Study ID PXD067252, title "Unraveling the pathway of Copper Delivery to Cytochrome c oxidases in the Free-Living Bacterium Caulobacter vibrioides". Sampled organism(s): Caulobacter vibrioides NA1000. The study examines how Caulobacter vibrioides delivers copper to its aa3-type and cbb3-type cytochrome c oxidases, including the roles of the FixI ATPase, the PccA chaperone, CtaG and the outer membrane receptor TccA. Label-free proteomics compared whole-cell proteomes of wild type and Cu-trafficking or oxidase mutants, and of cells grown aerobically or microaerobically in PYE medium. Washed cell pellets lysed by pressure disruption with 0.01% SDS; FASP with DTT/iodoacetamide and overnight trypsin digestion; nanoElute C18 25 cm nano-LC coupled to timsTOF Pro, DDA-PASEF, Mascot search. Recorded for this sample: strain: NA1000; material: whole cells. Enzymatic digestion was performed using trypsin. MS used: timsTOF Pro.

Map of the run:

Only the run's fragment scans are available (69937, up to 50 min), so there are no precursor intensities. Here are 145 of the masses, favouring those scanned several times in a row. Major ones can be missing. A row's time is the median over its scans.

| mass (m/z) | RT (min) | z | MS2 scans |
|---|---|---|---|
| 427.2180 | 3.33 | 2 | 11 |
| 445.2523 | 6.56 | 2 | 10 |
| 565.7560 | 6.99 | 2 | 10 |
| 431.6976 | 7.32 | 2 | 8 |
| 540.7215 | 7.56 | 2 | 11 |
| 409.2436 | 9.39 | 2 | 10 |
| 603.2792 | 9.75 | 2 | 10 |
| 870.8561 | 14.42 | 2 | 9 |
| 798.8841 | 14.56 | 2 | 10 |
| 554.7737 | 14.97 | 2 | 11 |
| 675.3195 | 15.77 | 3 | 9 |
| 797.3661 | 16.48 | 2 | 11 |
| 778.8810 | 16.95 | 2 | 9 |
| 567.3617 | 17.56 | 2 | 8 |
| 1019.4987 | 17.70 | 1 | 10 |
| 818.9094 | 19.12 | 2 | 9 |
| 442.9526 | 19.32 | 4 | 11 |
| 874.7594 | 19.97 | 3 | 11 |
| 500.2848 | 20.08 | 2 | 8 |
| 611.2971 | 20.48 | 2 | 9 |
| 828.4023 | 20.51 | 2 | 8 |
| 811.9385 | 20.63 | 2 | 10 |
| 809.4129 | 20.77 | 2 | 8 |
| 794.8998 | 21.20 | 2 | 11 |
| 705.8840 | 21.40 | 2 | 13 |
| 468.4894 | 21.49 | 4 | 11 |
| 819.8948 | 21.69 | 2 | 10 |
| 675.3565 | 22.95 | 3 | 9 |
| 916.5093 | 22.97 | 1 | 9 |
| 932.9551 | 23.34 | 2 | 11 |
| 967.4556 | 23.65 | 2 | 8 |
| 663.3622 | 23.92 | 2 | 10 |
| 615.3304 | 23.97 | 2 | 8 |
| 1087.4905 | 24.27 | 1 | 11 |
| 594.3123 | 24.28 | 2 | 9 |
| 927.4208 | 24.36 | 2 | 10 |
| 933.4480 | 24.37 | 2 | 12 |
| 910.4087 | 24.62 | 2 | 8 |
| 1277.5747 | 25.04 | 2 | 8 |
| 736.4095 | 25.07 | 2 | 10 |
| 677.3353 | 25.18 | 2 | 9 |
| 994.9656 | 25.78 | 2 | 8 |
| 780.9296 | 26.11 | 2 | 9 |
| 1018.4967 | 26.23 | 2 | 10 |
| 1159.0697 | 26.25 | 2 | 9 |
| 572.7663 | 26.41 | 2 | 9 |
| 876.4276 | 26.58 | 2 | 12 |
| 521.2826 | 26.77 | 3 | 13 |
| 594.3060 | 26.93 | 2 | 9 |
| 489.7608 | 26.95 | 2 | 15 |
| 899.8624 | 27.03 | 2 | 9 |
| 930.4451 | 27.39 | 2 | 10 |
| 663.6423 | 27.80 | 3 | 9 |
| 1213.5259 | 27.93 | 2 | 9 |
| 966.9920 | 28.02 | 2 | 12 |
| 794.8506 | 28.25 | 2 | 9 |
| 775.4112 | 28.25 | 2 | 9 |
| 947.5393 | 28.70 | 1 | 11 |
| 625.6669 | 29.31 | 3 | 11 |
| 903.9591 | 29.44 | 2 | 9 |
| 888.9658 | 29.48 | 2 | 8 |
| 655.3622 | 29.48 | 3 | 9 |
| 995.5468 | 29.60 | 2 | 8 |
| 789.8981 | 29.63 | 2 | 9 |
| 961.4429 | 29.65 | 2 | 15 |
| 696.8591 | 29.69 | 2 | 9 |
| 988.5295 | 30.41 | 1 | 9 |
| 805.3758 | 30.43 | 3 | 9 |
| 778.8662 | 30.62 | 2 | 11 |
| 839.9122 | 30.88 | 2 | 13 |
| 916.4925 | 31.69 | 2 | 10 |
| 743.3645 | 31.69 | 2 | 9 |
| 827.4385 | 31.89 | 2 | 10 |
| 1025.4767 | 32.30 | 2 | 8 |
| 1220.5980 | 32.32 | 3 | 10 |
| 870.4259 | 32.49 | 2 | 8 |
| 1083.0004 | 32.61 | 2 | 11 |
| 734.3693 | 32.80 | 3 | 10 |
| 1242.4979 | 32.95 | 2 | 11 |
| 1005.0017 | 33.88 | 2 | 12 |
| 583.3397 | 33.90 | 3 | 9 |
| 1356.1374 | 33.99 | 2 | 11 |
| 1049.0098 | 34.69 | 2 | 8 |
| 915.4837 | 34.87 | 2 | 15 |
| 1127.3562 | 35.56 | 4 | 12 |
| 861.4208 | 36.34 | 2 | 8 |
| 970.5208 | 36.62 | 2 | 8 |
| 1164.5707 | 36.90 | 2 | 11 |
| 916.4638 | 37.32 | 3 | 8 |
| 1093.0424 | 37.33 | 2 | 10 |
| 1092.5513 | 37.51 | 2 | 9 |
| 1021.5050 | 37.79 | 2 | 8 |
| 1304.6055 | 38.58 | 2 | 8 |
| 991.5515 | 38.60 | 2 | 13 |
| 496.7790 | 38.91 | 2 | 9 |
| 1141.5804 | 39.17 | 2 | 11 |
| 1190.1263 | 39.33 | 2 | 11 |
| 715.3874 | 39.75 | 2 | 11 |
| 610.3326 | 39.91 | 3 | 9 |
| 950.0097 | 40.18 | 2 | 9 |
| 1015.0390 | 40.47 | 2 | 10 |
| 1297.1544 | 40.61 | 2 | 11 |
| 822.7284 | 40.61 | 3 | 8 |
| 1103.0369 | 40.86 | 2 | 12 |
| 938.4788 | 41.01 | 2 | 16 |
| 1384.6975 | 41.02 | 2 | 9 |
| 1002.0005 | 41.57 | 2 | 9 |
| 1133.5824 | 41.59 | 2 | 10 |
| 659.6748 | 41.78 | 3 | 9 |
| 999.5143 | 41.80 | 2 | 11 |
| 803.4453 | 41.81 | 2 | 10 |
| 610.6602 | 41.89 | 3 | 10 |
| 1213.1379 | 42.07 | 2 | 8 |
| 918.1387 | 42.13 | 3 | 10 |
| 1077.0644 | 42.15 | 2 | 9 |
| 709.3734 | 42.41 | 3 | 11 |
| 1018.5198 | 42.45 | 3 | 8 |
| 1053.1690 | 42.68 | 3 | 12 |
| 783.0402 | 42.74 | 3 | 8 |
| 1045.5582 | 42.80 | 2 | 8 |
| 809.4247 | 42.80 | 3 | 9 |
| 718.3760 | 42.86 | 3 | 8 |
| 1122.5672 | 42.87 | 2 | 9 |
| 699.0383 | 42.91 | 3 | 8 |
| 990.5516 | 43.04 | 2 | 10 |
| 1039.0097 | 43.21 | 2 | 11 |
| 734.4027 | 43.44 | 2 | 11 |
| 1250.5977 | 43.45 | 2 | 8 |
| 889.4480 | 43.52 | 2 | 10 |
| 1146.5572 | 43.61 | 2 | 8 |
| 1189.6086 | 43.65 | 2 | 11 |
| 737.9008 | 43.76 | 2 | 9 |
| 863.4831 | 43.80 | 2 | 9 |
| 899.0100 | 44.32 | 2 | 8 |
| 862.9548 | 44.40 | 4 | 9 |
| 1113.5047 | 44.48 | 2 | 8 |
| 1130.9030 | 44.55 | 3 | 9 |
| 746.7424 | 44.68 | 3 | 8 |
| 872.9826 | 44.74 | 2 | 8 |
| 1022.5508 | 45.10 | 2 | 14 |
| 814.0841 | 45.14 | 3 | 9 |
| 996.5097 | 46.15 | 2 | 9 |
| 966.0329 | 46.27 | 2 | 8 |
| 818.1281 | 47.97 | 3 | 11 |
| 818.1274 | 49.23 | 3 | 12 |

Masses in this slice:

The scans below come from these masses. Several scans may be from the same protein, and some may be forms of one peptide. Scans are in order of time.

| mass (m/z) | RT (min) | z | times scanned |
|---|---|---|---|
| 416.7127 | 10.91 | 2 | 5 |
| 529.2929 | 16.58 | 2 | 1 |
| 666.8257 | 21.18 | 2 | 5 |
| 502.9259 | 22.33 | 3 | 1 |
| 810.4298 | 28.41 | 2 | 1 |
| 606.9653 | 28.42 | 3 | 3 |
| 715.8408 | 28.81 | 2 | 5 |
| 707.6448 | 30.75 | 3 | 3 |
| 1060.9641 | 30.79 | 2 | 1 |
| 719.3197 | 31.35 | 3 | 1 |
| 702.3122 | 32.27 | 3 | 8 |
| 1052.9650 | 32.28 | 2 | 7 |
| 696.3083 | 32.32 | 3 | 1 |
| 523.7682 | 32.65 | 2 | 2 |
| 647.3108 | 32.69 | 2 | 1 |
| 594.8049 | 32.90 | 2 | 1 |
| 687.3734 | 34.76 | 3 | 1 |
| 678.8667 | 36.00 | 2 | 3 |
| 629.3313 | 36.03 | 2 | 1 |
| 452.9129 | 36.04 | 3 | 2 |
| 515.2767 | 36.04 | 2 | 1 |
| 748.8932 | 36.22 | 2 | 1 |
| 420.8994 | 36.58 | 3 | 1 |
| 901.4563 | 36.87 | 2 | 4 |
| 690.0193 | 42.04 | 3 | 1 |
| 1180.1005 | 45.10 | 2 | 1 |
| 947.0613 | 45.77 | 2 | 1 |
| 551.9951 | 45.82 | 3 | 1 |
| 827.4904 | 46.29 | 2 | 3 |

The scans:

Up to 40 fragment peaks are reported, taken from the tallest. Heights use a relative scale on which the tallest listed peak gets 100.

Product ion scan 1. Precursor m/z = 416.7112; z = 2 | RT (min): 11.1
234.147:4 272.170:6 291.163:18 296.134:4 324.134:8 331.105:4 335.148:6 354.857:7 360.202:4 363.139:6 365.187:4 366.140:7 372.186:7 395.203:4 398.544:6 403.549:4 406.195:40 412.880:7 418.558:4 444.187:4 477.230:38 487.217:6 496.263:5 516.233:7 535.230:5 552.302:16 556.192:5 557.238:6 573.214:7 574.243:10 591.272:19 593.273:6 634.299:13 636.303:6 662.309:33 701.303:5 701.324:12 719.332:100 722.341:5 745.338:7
What each peak is:
234.147 y2
291.163 y3
406.195 y4
477.230 y5
574.243 y6-NH3
591.272 y6
662.309 y7
701.324 y8-H2O
719.332 y8
Candidate: LGANADGSK
Probability correct: 99%
From: Catalase-peroxidase (katG, O31066)

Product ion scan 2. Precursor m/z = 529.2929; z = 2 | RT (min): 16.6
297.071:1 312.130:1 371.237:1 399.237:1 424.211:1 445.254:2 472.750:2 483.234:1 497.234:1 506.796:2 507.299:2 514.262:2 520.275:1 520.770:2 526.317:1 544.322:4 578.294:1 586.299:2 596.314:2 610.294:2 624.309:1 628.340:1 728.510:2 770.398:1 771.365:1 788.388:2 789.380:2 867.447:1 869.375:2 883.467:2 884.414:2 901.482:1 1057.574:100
What each peak is:
371.237 a3
399.237 b3
445.254 y4
472.750 y8^2
497.234 b4-NH3
514.262 b4
544.322 y5
771.365 y7-NH3
788.388 y7
883.467 b8
1057.574 precursor
Candidate: LREDVVNGR
Probability correct: 99%
From: phospholipase C (CCNA_03126, A0A0H3CCF7)

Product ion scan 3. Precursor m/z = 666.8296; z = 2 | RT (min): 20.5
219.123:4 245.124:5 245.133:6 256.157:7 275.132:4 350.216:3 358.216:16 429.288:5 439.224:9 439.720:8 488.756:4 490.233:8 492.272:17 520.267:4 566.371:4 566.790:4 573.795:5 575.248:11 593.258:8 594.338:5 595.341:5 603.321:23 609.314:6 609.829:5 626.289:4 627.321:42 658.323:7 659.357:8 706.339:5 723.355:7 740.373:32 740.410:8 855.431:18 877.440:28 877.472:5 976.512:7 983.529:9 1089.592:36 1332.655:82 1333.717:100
What each peak is:
492.272 y9^2
573.795 y10^2
575.248 b5-H2O
593.258 b5
609.314 y11^2
627.321 y6
658.323 precursor-NH3^2
706.339 b6
740.410 y7
855.431 y8
983.529 y9
1332.655 precursor
Candidate: DAYKDLPGSNPR
Probability correct: 99%
From: phospholipase C (CCNA_03126, A0A0H3CCF7)
Probably co-isolated: MIIVHHLNNSR, 2+, precursor 667.36. Ions: b2 245.133, b3 358.216, y4 490.233, y5 603.321, y7 877.440, y8 976.512, y9 1089.592

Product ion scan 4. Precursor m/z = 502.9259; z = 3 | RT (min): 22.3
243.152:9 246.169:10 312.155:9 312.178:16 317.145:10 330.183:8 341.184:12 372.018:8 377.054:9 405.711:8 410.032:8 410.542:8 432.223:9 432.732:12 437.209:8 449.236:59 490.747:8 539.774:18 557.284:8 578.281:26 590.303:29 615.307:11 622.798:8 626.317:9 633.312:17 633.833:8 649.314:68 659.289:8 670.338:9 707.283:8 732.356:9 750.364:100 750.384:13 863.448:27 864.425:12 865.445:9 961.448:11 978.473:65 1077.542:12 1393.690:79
What each peak is:
312.178 y2
317.145 internal GAST
432.223 y7^2
449.236 y3
578.281 y4
626.317 b7-H2O
633.312 y11^2
649.314 y5
732.356 y6-H2O
750.364 y6
863.448 y7
961.448 y8-NH3
978.473 y8
1077.542 y9
1393.690 y13
Candidate: LGASTVDLTAEHHR
Probability correct: 99%
From: phospholipase C (CCNA_03126, A0A0H3CCF7)

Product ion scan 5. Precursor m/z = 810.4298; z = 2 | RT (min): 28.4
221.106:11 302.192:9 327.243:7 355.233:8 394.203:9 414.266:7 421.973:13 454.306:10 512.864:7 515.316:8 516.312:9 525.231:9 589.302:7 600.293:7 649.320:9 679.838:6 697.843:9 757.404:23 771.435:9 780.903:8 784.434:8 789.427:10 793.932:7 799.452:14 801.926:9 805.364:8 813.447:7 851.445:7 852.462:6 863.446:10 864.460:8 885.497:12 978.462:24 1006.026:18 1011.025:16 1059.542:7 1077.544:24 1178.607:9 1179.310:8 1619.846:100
Relative to scan 4, this peptide measures about 113.09 Da heavier. Shared peaks include that scan's y5, y7, y8 and y9.
What each peak is:
355.233 b4
649.320 y5
757.404 b8
801.926 precursor-NH3^2
863.446 y7
978.462 y8
1059.542 y9-H2O
1077.544 y9
1178.607 y10
1619.846 precursor
Candidate: LLGASTVDLTAEHHR
Probability correct: 90%
From: phospholipase C (CCNA_03126, A0A0H3CCF7)

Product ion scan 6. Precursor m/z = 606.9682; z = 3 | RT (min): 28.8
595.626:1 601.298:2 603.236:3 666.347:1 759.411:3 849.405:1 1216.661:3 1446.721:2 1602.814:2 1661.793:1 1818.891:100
What each peak is:
601.298 precursor-NH3^3
603.236 b5
666.347 y12^2
759.411 y7
1216.661 y11
1446.721 y13
1602.814 y14
1818.891 precursor
Candidate: SERDDLMGRPYGLGPR
Probability correct: 90%
From: phospholipase C (CCNA_03126, A0A0H3CCF7)

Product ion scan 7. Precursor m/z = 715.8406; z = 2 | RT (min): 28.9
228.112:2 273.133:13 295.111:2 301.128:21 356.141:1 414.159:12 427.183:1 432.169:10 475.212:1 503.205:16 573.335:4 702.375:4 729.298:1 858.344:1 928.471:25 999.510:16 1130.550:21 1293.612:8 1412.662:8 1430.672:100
What each peak is:
273.133 a2
295.111 internal YM
301.128 b2
414.159 b3-H2O
427.183 internal APEE
432.169 b3
475.212 a4
503.205 b4
573.335 y5
702.375 y6
729.298 b6
858.344 b7
928.471 y8
999.510 y9
1130.550 y10
1293.612 y11
1430.672 precursor
Candidate: HYMAPEEALVDR
Probability correct: 99%
From: Catalase-peroxidase (katG, O31066)

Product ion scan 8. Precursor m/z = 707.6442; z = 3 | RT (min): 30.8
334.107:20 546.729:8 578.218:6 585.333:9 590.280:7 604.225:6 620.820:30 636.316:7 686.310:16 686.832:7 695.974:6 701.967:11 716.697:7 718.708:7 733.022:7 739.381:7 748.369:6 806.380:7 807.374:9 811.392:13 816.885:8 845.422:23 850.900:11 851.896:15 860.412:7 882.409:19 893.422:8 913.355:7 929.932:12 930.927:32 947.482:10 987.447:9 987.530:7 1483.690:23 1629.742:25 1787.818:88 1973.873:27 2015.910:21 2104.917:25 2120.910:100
What each peak is:
334.107 b3
578.218 b11-H2O^2
585.333 y5
636.316 y11^2
686.310 precursor-CH4SO^3
686.832 y12^2
701.967 precursor-NH3^3
806.380 y14-H2O^2
850.900 y15^2
929.932 y17^2
987.447 y18^2
1483.690 y13-NH3
1629.742 y14
1787.818 y16
1973.873 y18
2120.910 precursor
Candidate: M(+15.99)DASAEQTDAHSFEALEPR
Probability correct: 90%
From: Catalase-peroxidase (katG, O31066)

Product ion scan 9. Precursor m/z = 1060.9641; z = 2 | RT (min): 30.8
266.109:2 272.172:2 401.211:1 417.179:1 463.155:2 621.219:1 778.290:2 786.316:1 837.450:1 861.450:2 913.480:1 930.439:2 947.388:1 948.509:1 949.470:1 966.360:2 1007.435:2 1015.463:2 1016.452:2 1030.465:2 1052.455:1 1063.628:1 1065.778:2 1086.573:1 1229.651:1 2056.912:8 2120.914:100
What each peak is:
272.172 y2
401.211 y3
621.219 b6
861.450 y7
1052.455 precursor-NH3^2
2120.914 precursor
Candidate: M(+15.99)DASAEQTDAHSFEALEPR
Probability correct: 60%
From: Catalase-peroxidase (katG, O31066), if the peptide is right

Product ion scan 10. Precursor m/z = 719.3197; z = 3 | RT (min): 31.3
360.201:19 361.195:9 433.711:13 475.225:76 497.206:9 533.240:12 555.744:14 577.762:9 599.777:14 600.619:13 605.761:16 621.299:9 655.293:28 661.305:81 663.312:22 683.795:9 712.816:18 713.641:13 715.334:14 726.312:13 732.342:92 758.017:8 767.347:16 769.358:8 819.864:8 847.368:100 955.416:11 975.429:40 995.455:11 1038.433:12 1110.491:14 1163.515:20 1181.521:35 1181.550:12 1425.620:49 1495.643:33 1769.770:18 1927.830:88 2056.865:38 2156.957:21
What each peak is:
360.201 y3
475.225 y4
555.744 b10^2
621.299 b6
655.293 b12^2
661.305 y5
713.641 precursor-NH3^3
732.342 y6
847.368 y7
955.416 y17-H2O^2
975.429 y8
995.455 b9
1110.491 b10
1163.515 b11-H2O
1181.521 b11
1495.643 b14
1769.770 y15
1927.830 y17
2056.865 y18
Candidate: VEGTPHSWTDAQDAWDQGR
Probability correct: 99%
From: phospholipase C (CCNA_03126, A0A0H3CCF7)

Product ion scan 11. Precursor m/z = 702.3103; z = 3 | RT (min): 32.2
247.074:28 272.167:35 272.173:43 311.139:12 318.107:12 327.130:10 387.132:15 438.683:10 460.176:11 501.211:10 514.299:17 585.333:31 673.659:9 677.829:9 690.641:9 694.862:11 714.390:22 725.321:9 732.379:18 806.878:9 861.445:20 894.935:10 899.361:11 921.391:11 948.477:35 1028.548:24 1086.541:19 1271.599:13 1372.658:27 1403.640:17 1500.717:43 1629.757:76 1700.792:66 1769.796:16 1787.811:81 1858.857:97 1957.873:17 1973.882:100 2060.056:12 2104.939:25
Against scan 8, this peptide measures about 16.00 Da lighter. The peaks in common include that scan's y5, y14, y16 and y18. Moved by the same mass: that scan's b3 to 318.107.
What each peak is:
247.074 b2
272.173 y2
318.107 b3
387.132 b4-H2O
501.211 internal HSFE
514.299 y4
585.333 y5
677.829 y12-H2O^2
714.390 y6
806.878 y14-NH3^2
861.445 y7
948.477 y8
1271.599 y11
1372.658 y12
1500.717 y13
1629.757 y14
1700.792 y15
1769.796 y16-H2O
1787.811 y16
1858.857 y17
1973.882 y18
Candidate: MDASAEQTDAHSFEALEPR
Probability correct: 99%
From: Catalase-peroxidase (katG, O31066)

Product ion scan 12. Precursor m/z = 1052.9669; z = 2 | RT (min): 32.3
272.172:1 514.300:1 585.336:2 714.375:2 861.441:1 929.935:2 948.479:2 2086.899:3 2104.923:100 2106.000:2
The same neutral mass as scan 11, in a different charge state and at about the same time. Recurring here: that scan's y2, y4, y5, y6, y7 and y8.
What each peak is:
272.172 y2
514.300 y4
585.336 y5
714.375 y6
861.441 y7
929.935 y17^2
948.479 y8
2104.923 precursor
Candidate: MDASAEQTDAHSFEALEPR
Probability correct: 90%
From: Catalase-peroxidase (katG, O31066)

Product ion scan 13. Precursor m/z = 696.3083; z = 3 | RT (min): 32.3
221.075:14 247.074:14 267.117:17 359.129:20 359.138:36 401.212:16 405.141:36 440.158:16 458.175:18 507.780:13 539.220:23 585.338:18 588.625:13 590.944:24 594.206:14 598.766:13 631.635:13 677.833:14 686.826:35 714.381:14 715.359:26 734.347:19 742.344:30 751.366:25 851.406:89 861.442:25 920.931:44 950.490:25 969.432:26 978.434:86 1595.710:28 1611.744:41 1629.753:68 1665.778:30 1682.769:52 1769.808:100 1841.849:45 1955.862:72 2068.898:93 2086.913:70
Relative to scan 11, this peptide measures about 18.01 Da lighter. The peaks in common include that scan's b2, y5, y6, y7 and y14. Shifted by that mass: scan 11's y16 to 1769.808, y18 to 1955.862.
What each peak is:
247.074 b2
401.212 y3
440.158 b5-H2O
458.175 b5
585.338 y5
677.833 y12-H2O^2
686.826 y12^2
714.381 y6
742.344 y13-NH3^2
861.442 y7
920.931 y17^2
969.432 y18-H2O^2
978.434 y18^2
1611.744 y14-H2O
1629.753 y14
1682.769 y15-H2O
1769.808 y16
1955.862 y18
2086.913 precursor
Candidate: MDAS(-18.01)AEQTDAHSFEALEPR
Probability correct: 65%
Close rivals: MDASAE(-18.01)QTDAHSFEALEPR - 10%
From: Catalase-peroxidase (katG, O31066), if the peptide is right

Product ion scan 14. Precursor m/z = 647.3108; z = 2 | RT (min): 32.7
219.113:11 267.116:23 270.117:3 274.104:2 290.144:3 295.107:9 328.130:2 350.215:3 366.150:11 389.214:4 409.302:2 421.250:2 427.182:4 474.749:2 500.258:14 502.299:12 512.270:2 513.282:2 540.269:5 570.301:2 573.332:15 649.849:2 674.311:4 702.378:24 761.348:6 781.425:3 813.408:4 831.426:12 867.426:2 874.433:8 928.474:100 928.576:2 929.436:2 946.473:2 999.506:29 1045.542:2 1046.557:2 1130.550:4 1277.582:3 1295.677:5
Compared with scan 7, this peptide measures about 137.06 Da lighter. The peaks in common include scan 7's y5, y6, y8, y9 and y10. Moved by the same mass: scan 7's b3 to 295.107 (b2 here), b4 to 366.150 (b3 here).
What each peak is:
267.116 a2
290.144 y2
295.107 b2
366.150 b3
389.214 y3
427.182 internal APEE
500.258 y9^2
502.299 y4
540.269 internal PEEAL
573.332 y5
702.378 y6
813.408 y7-H2O
831.426 y7
928.474 y8
999.506 y9
1130.550 y10
Candidate: YMAPEEALVDR
Probability correct: 99%
From: Catalase-peroxidase (katG, O31066)

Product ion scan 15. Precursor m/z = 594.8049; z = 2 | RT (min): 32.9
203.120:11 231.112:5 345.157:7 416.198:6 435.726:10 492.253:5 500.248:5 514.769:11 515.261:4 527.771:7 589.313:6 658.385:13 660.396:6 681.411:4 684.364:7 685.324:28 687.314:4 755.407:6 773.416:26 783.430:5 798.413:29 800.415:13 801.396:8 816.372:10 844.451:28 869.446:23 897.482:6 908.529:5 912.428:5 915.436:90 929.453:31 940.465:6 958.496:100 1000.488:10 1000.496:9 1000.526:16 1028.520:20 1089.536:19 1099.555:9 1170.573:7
What each peak is:
203.120 a2
231.112 b2
345.157 b3
416.198 b4
500.248 internal DRLD
514.769 b9^2
658.385 y6
687.314 b6
755.407 y7-H2O
773.416 y7
800.415 b7
844.451 y8
915.436 b8
958.496 y9
1000.526 a9
1028.520 b9
1089.536 y10
1099.555 b10
Candidate: VMNADRLDLAA
Probability correct: 99%
From: Catalase-peroxidase (katG, O31066)

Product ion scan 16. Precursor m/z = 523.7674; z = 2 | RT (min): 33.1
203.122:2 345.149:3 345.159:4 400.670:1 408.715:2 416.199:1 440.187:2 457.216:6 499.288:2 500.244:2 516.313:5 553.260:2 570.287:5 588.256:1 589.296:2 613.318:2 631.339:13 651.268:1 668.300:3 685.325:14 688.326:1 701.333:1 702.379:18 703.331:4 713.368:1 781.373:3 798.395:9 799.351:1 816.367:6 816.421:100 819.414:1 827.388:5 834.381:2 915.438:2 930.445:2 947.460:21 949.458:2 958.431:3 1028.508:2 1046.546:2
Relative to scan 15, the neutral mass is about 142.08 Da lighter. Recurring here: that scan's b3, b4 and b8. Moved by the same mass: that scan's y6 to 516.313 (y4 here), y7 to 631.339 (y5 here), y8 to 702.379 (y6 here), y9 to 816.421 (y7 here), y10 to 947.460 (y8 here).
What each peak is:
203.122 a2
345.159 b3
408.715 y7^2
416.199 b4
457.216 internal NADR
499.288 y4-NH3
500.244 internal DRLD
516.313 y4
631.339 y5
702.379 y6
816.421 y7
915.438 b8
930.445 y8-NH3
947.460 y8
Candidate: VMNADRLDL
Probability correct: 99%
From: Catalase-peroxidase (katG, O31066)

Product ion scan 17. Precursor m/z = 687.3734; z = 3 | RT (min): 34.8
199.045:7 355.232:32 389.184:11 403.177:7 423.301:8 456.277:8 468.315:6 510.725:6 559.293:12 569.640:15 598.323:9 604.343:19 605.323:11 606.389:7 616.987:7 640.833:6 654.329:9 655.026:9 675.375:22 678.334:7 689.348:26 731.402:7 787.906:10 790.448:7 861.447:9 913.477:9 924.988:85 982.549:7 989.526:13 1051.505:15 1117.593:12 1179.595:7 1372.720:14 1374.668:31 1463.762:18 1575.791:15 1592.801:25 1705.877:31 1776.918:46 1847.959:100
What each peak is:
355.232 b4
468.315 b5
604.343 y7
654.329 y13^2
675.375 y8
787.906 y16-H2O^2
1051.505 y11
1179.595 y12
1463.762 y15
1575.791 y16-NH3
1592.801 y16
1705.877 y17
1776.918 y18
1847.959 y19
Candidate: VLAALEGVQKDFNASAGGGKK
Probability correct: 99%
From: Catalase-peroxidase (katG, O31066)

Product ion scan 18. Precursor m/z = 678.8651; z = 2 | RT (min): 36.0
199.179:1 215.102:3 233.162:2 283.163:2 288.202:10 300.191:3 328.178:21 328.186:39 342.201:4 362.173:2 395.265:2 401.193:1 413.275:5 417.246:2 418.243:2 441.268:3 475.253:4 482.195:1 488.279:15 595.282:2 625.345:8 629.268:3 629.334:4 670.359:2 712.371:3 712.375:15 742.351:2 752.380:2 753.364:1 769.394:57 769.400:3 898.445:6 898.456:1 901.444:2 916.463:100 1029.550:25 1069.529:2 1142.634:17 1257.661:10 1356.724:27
What each peak is:
215.102 b2
288.202 y2
300.191 a3
328.186 b3
342.201 internal DLI
413.275 a4
417.246 y3
441.268 b4
488.279 y4
625.345 y5
629.334 y11^2
670.359 precursor-NH3^2
712.375 y6
752.380 y7-NH3
769.394 y7
898.456 y8-H2O
916.463 y8
1029.550 y9
1069.529 b10
1142.634 y10
1257.661 y11
1356.724 precursor
Candidate: VDLIFGSHAELR
Probability correct: 99%
From: Catalase-peroxidase (katG, O31066)

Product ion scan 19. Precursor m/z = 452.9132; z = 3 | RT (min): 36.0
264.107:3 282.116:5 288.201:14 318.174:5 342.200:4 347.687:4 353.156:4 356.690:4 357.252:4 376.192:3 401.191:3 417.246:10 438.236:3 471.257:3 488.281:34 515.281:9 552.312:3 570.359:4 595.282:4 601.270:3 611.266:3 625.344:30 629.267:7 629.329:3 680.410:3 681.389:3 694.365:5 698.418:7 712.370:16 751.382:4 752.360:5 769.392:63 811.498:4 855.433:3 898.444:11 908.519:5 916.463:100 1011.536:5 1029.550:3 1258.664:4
Same neutral mass as scan 18, at another charge and at about the same time. Shared peaks include scan 18's y3, y4, y5, y6, y7, y8, y9 and y11^2.
What each peak is:
288.201 y2
342.200 internal DLI
347.687 y6-H2O^2
353.156 internal GSHA
356.690 y6^2
376.192 y7-H2O^2
417.246 y3
471.257 y4-NH3
488.281 y4
515.281 y9^2
625.344 y5
629.329 y11^2
694.365 y6-H2O
712.370 y6
751.382 y7-H2O
752.360 y7-NH3
769.392 y7
898.444 y8-H2O
916.463 y8
1011.536 y9-H2O
1029.550 y9
Candidate: VDLIFGSHAELR
Probability correct: 99%
From: Catalase-peroxidase (katG, O31066)

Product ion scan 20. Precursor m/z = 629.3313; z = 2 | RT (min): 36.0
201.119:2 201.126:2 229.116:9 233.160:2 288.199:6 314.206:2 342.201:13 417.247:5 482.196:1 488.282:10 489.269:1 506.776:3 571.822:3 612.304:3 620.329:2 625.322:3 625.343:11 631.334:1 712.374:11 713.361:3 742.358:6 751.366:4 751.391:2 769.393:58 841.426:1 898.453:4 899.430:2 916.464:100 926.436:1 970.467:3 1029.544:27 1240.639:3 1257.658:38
Against scan 18, the neutral mass is about 99.07 Da lighter. Recurring here: that scan's y2, y3, y4, y5, y6, y7, y8 and y9. Moved by the same mass: scan 18's b3 to 229.116 (b2 here), b4 to 342.201 (b3 here), b10 to 970.467 (b9 here).
What each peak is:
201.126 a2
229.116 b2
288.199 y2
314.206 a3
342.201 b3
417.247 y3
488.282 y4
489.269 b4
571.822 y10^2
620.329 precursor-H2O^2
625.343 y5
712.374 y6
751.391 y7-H2O
769.393 y7
841.426 b8
898.453 y8-H2O
899.430 y8-NH3
916.464 y8
970.467 b9
1029.544 y9
1257.658 precursor
Candidate: DLIFGSHAELR
Probability correct: 99%
From: Catalase-peroxidase (katG, O31066)

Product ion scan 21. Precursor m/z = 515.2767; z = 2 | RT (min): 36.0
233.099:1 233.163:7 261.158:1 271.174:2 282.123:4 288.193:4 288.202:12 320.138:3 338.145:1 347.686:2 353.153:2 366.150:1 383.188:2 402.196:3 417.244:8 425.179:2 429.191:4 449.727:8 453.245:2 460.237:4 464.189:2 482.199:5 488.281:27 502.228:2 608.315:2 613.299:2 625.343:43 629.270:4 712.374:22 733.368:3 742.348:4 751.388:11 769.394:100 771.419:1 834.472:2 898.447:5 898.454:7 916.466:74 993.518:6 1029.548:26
Against scan 20, this peptide measures about 228.11 Da lighter. The peaks in common include scan 20's y2, y3, y4, y5, y6, y7 and y8. Moved by the same mass: scan 20's b4 to 261.158 (b2 here), b9 to 742.348 (b7 here).
What each peak is:
233.163 a2
261.158 b2
271.174 y2-NH3
288.202 y2
338.145 internal HAE
347.686 y6-H2O^2
353.153 internal GSHA
417.244 y3
425.179 internal SHAE
449.727 y8-H2O^2
488.281 y4
608.315 y5-NH3
613.299 b6
625.343 y5
712.374 y6
742.348 b7
751.388 y7-H2O
769.394 y7
898.454 y8-H2O
916.466 y8
1029.548 precursor
Candidate: IFGSHAELR
Probability correct: 99%
From: Catalase-peroxidase (katG, O31066)

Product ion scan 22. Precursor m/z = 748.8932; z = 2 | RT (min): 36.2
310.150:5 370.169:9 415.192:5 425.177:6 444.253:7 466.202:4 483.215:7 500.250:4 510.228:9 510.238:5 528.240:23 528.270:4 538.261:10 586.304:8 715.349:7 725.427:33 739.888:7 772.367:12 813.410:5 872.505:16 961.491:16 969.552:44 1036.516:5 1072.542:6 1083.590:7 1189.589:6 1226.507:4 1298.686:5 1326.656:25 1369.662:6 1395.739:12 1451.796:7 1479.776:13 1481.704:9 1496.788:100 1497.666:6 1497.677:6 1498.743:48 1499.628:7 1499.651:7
What each peak is:
444.253 y4
500.250 a5
510.228 b5-H2O
528.240 b5
725.427 y7
739.888 precursor-H2O^2
772.367 b7
872.505 y8
969.552 y9
1036.516 b10-NH3
1083.590 y10
1298.686 y12
1395.739 y13
1496.788 precursor
Candidate: TPNTNPFPALPATR
Probability correct: 99%
From: phospholipase C (CCNA_03126, A0A0H3CCF7)
Probably co-isolated: TAHDIFVEWQPR, 2+, precursor 749.88. Ions: b3 310.150, b4 425.177, b5 538.261, y5 715.349, y7 961.491, y10 1326.656

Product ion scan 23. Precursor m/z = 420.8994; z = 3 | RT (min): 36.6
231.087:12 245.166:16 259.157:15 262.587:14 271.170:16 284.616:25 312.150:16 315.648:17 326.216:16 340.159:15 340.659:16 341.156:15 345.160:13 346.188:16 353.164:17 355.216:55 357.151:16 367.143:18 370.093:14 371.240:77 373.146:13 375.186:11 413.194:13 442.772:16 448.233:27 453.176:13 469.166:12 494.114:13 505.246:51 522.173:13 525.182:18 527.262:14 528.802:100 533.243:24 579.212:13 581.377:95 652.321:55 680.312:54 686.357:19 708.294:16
What each peak is:
340.659 b6^2
371.240 y3
442.772 y7^2
505.246 a5
528.802 y9^2
533.243 b5
581.377 y5
652.321 a6
680.312 b6
Candidate: GFGDRFPIPVR
Probability correct: 99%
From: phospholipase C (CCNA_03126, A0A0H3CCF7)

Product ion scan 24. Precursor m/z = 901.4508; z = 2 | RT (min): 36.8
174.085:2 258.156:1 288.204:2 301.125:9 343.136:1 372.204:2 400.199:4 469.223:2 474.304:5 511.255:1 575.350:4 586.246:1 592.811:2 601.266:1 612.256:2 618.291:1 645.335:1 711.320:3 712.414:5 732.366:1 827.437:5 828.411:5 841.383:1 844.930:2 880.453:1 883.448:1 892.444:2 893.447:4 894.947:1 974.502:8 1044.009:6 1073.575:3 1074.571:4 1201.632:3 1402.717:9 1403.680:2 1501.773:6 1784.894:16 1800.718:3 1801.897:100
What each peak is:
288.204 y2
301.125 b3
372.204 a4
400.199 b4
474.304 y4
575.350 y5
592.811 y10-NH3^2
601.266 b6
711.320 b7-H2O
712.414 y6
827.437 y7
828.411 b8
892.444 precursor-H2O^2
974.502 y8
1073.575 y9
1074.571 y9+i
1201.632 y10
1402.717 y12
1501.773 y13
1801.897 precursor
Candidate: GGWVNSQVFDHTSVLR
Probability correct: 99%
From: phospholipase C (CCNA_03126, A0A0H3CCF7)

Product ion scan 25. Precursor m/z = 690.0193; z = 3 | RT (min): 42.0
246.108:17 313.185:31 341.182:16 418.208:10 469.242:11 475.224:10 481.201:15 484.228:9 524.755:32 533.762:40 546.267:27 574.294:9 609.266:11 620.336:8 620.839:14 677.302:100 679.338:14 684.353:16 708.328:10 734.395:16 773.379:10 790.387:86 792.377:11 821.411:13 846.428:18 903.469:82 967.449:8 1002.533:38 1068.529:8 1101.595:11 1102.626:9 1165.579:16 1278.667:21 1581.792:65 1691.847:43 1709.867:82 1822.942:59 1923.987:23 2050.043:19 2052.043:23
What each peak is:
246.108 b3
341.182 b4-H2O
418.208 y3
469.242 b5-H2O
475.224 b9-H2O^2
481.201 internal DVEH
484.228 b9^2
524.755 b10-H2O^2
533.762 b10^2
546.267 y4
574.294 b11-H2O^2
677.302 y5
684.353 y11^2
790.387 y6
846.428 y14-H2O^2
903.469 y7
967.449 b9
1002.533 y8
1101.595 y9
1165.579 b11
1278.667 b12
1581.792 y13
1691.847 y14-H2O
1709.867 y14
1822.942 y15
1923.987 y16
Candidate: SGTIQDVEHVVILMQENR
Probability correct: 99%
From: phospholipase C (CCNA_03126, A0A0H3CCF7)

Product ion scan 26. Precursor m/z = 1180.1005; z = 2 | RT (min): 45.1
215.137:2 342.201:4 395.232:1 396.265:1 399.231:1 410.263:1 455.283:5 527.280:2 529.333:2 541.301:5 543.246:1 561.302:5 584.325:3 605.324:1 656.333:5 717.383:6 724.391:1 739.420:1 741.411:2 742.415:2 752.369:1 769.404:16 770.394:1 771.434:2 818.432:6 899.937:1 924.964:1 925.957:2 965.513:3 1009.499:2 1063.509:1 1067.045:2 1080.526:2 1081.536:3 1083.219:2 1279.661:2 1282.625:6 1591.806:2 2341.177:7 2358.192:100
What each peak is:
342.201 b3
455.283 b4
561.302 y5
717.383 y7
741.411 a7
752.369 b7-NH3
769.404 b7
818.432 y8
965.513 y9
1009.499 y18^2
1063.509 y10-NH3
1080.526 y10
1081.536 y10+i
1279.661 b11
Candidate: VEILGQEPWQVDFTGVDTVAR
Probability correct: 90%
From: phospholipase C (CCNA_03126, A0A0H3CCF7)

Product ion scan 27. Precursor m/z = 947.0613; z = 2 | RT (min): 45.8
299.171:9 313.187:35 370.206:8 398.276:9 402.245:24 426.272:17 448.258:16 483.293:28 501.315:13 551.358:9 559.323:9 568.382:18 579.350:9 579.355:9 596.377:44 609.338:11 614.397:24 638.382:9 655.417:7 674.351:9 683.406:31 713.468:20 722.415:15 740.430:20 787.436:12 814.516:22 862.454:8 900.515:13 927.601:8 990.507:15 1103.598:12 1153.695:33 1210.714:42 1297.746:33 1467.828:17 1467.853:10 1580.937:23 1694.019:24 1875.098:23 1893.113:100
What each peak is:
313.187 b3
398.276 a4
402.245 y4
426.272 b4
483.293 b5
501.315 y5
568.382 a6
579.350 b6-NH3
596.377 b6
614.397 y6
655.417 a7
683.406 b7
713.468 y7
722.415 b8-H2O
740.430 b8
814.516 y8
927.601 y9
1153.695 y11
1210.714 y12
1297.746 y13
1467.853 y15
1580.937 y16
1694.019 y17
1893.113 precursor
Candidate: AQLLGLSGPELTVLVGGLR
Probability correct: 99%
From: Catalase-peroxidase (katG, O31066)

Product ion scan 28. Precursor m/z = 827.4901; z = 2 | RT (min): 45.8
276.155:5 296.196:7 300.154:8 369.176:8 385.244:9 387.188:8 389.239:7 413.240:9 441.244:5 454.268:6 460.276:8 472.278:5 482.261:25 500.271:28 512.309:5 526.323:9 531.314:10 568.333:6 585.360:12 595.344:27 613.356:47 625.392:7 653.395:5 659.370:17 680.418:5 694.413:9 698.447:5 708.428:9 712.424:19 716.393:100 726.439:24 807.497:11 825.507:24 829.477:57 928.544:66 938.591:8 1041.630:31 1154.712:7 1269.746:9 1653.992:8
What each peak is:
276.155 y2
296.196 b3-H2O
300.154 internal LAD
385.244 b4
387.188 internal SLAD
389.239 y3
413.240 internal LADL
460.276 y4
472.278 a5
482.261 b5-H2O
500.271 b5
512.309 y11-H2O^2
531.314 y5
585.360 a6
595.344 b6-H2O
613.356 b6
659.370 y7
698.447 a7
708.428 b7-H2O
716.393 y8
726.439 b7
807.497 b8-H2O
825.507 b8
829.477 y9
928.544 y10
938.591 b9
1041.630 y11
1154.712 y12
1269.746 y13
Candidate: ISLADLIVLGGAAAIEK
Probability correct: 99%
From: Catalase-peroxidase (katG, O31066)

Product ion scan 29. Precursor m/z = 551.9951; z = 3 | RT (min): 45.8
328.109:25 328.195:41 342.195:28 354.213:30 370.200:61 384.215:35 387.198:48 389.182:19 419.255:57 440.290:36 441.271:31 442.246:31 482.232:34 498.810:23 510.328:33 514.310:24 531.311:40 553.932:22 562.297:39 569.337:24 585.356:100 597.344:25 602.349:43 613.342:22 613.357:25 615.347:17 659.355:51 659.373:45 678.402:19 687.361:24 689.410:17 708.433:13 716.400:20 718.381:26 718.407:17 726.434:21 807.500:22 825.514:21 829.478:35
Same neutral mass as scan 28, at another charge and at about the same time. Shared peaks include scan 28's b6, b7, b8, y5, y7, y8 and y9.
What each peak is:
441.271 internal DLIV
531.311 y5
569.337 y12-NH3^2
602.349 y6
613.357 b6
659.373 y7
708.433 b7-H2O
716.400 y8
726.434 b7
807.500 b8-H2O
825.514 b8
829.478 y9
Candidate: ISLADLIVLGGAAAIEK
Probability correct: 90%
From: Catalase-peroxidase (katG, O31066)

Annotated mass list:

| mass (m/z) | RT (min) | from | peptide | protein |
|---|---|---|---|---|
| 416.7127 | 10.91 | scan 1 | LGANADGSK | katG |
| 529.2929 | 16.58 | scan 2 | LREDVVNGR | phospholipase C (A0A0H3CCF7) |
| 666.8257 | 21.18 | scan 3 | DAYKDLPGSNPR | phospholipase C (A0A0H3CCF7) |
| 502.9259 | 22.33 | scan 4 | LGASTVDLTAEHHR | phospholipase C (A0A0H3CCF7) |
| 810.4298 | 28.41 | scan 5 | LLGASTVDLTAEHHR | phospholipase C (A0A0H3CCF7) |
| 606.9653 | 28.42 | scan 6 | SERDDLMGRPYGLGPR | phospholipase C (A0A0H3CCF7) |
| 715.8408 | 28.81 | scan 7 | HYMAPEEALVDR | katG |
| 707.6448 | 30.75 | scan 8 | M(+15.99)DASAEQTDAHSFEALEPR | katG |
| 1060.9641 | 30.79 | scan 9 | M(+15.99)DASAEQTDAHSFEALEPR (uncertain) | katG, if the peptide is right |
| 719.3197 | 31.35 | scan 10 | VEGTPHSWTDAQDAWDQGR | phospholipase C (A0A0H3CCF7) |
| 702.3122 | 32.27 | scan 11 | MDASAEQTDAHSFEALEPR | katG |
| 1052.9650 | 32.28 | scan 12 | MDASAEQTDAHSFEALEPR | katG |
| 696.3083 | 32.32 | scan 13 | MDAS(-18.01)AEQTDAHSFEALEPR (uncertain) | katG, if the peptide is right |
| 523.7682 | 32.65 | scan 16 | VMNADRLDL | katG |
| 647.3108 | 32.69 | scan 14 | YMAPEEALVDR | katG |
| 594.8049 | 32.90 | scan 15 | VMNADRLDLAA | katG |
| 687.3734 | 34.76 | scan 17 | VLAALEGVQKDFNASAGGGKK | katG |
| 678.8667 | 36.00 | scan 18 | VDLIFGSHAELR | katG |
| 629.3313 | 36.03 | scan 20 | DLIFGSHAELR | katG |
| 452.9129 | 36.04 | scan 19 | VDLIFGSHAELR | katG |
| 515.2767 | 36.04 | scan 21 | IFGSHAELR | katG |
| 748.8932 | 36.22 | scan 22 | TPNTNPFPALPATR | phospholipase C (A0A0H3CCF7) |
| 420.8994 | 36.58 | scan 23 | GFGDRFPIPVR | phospholipase C (A0A0H3CCF7) |
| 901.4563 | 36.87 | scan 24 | GGWVNSQVFDHTSVLR | phospholipase C (A0A0H3CCF7) |
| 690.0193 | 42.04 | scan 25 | SGTIQDVEHVVILMQENR | phospholipase C (A0A0H3CCF7) |
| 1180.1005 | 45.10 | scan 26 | VEILGQEPWQVDFTGVDTVAR | phospholipase C (A0A0H3CCF7) |
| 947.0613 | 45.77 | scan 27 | AQLLGLSGPELTVLVGGLR | katG |
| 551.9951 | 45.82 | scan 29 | ISLADLIVLGGAAAIEK | katG |
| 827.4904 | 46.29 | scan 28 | ISLADLIVLGGAAAIEK | katG |

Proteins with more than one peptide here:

- Scans 1, 7, 8, 11, 12, 14, 15, 16, 17, 18, 19, 20, 21, 27, 28 and 29: 12 peptides of Catalase-peroxidase (katG, O31066). These scans cover residues 503-540, 558-576, 589-619, 621-629, 680-691 and 717-727 of its 727 residues. Scans 9 and 13 may belong here too.
- Scans 2, 3, 4, 5, 6, 10, 22, 23, 24, 25 and 26: 11 peptides of phospholipase C (CCNA_03126, A0A0H3CCF7). These scans cover residues 34-51, 65-75, 112-130, 254-265, 279-287, 363-377, 386-401, 413-428, 460-473 and 617-637 of its 686 residues.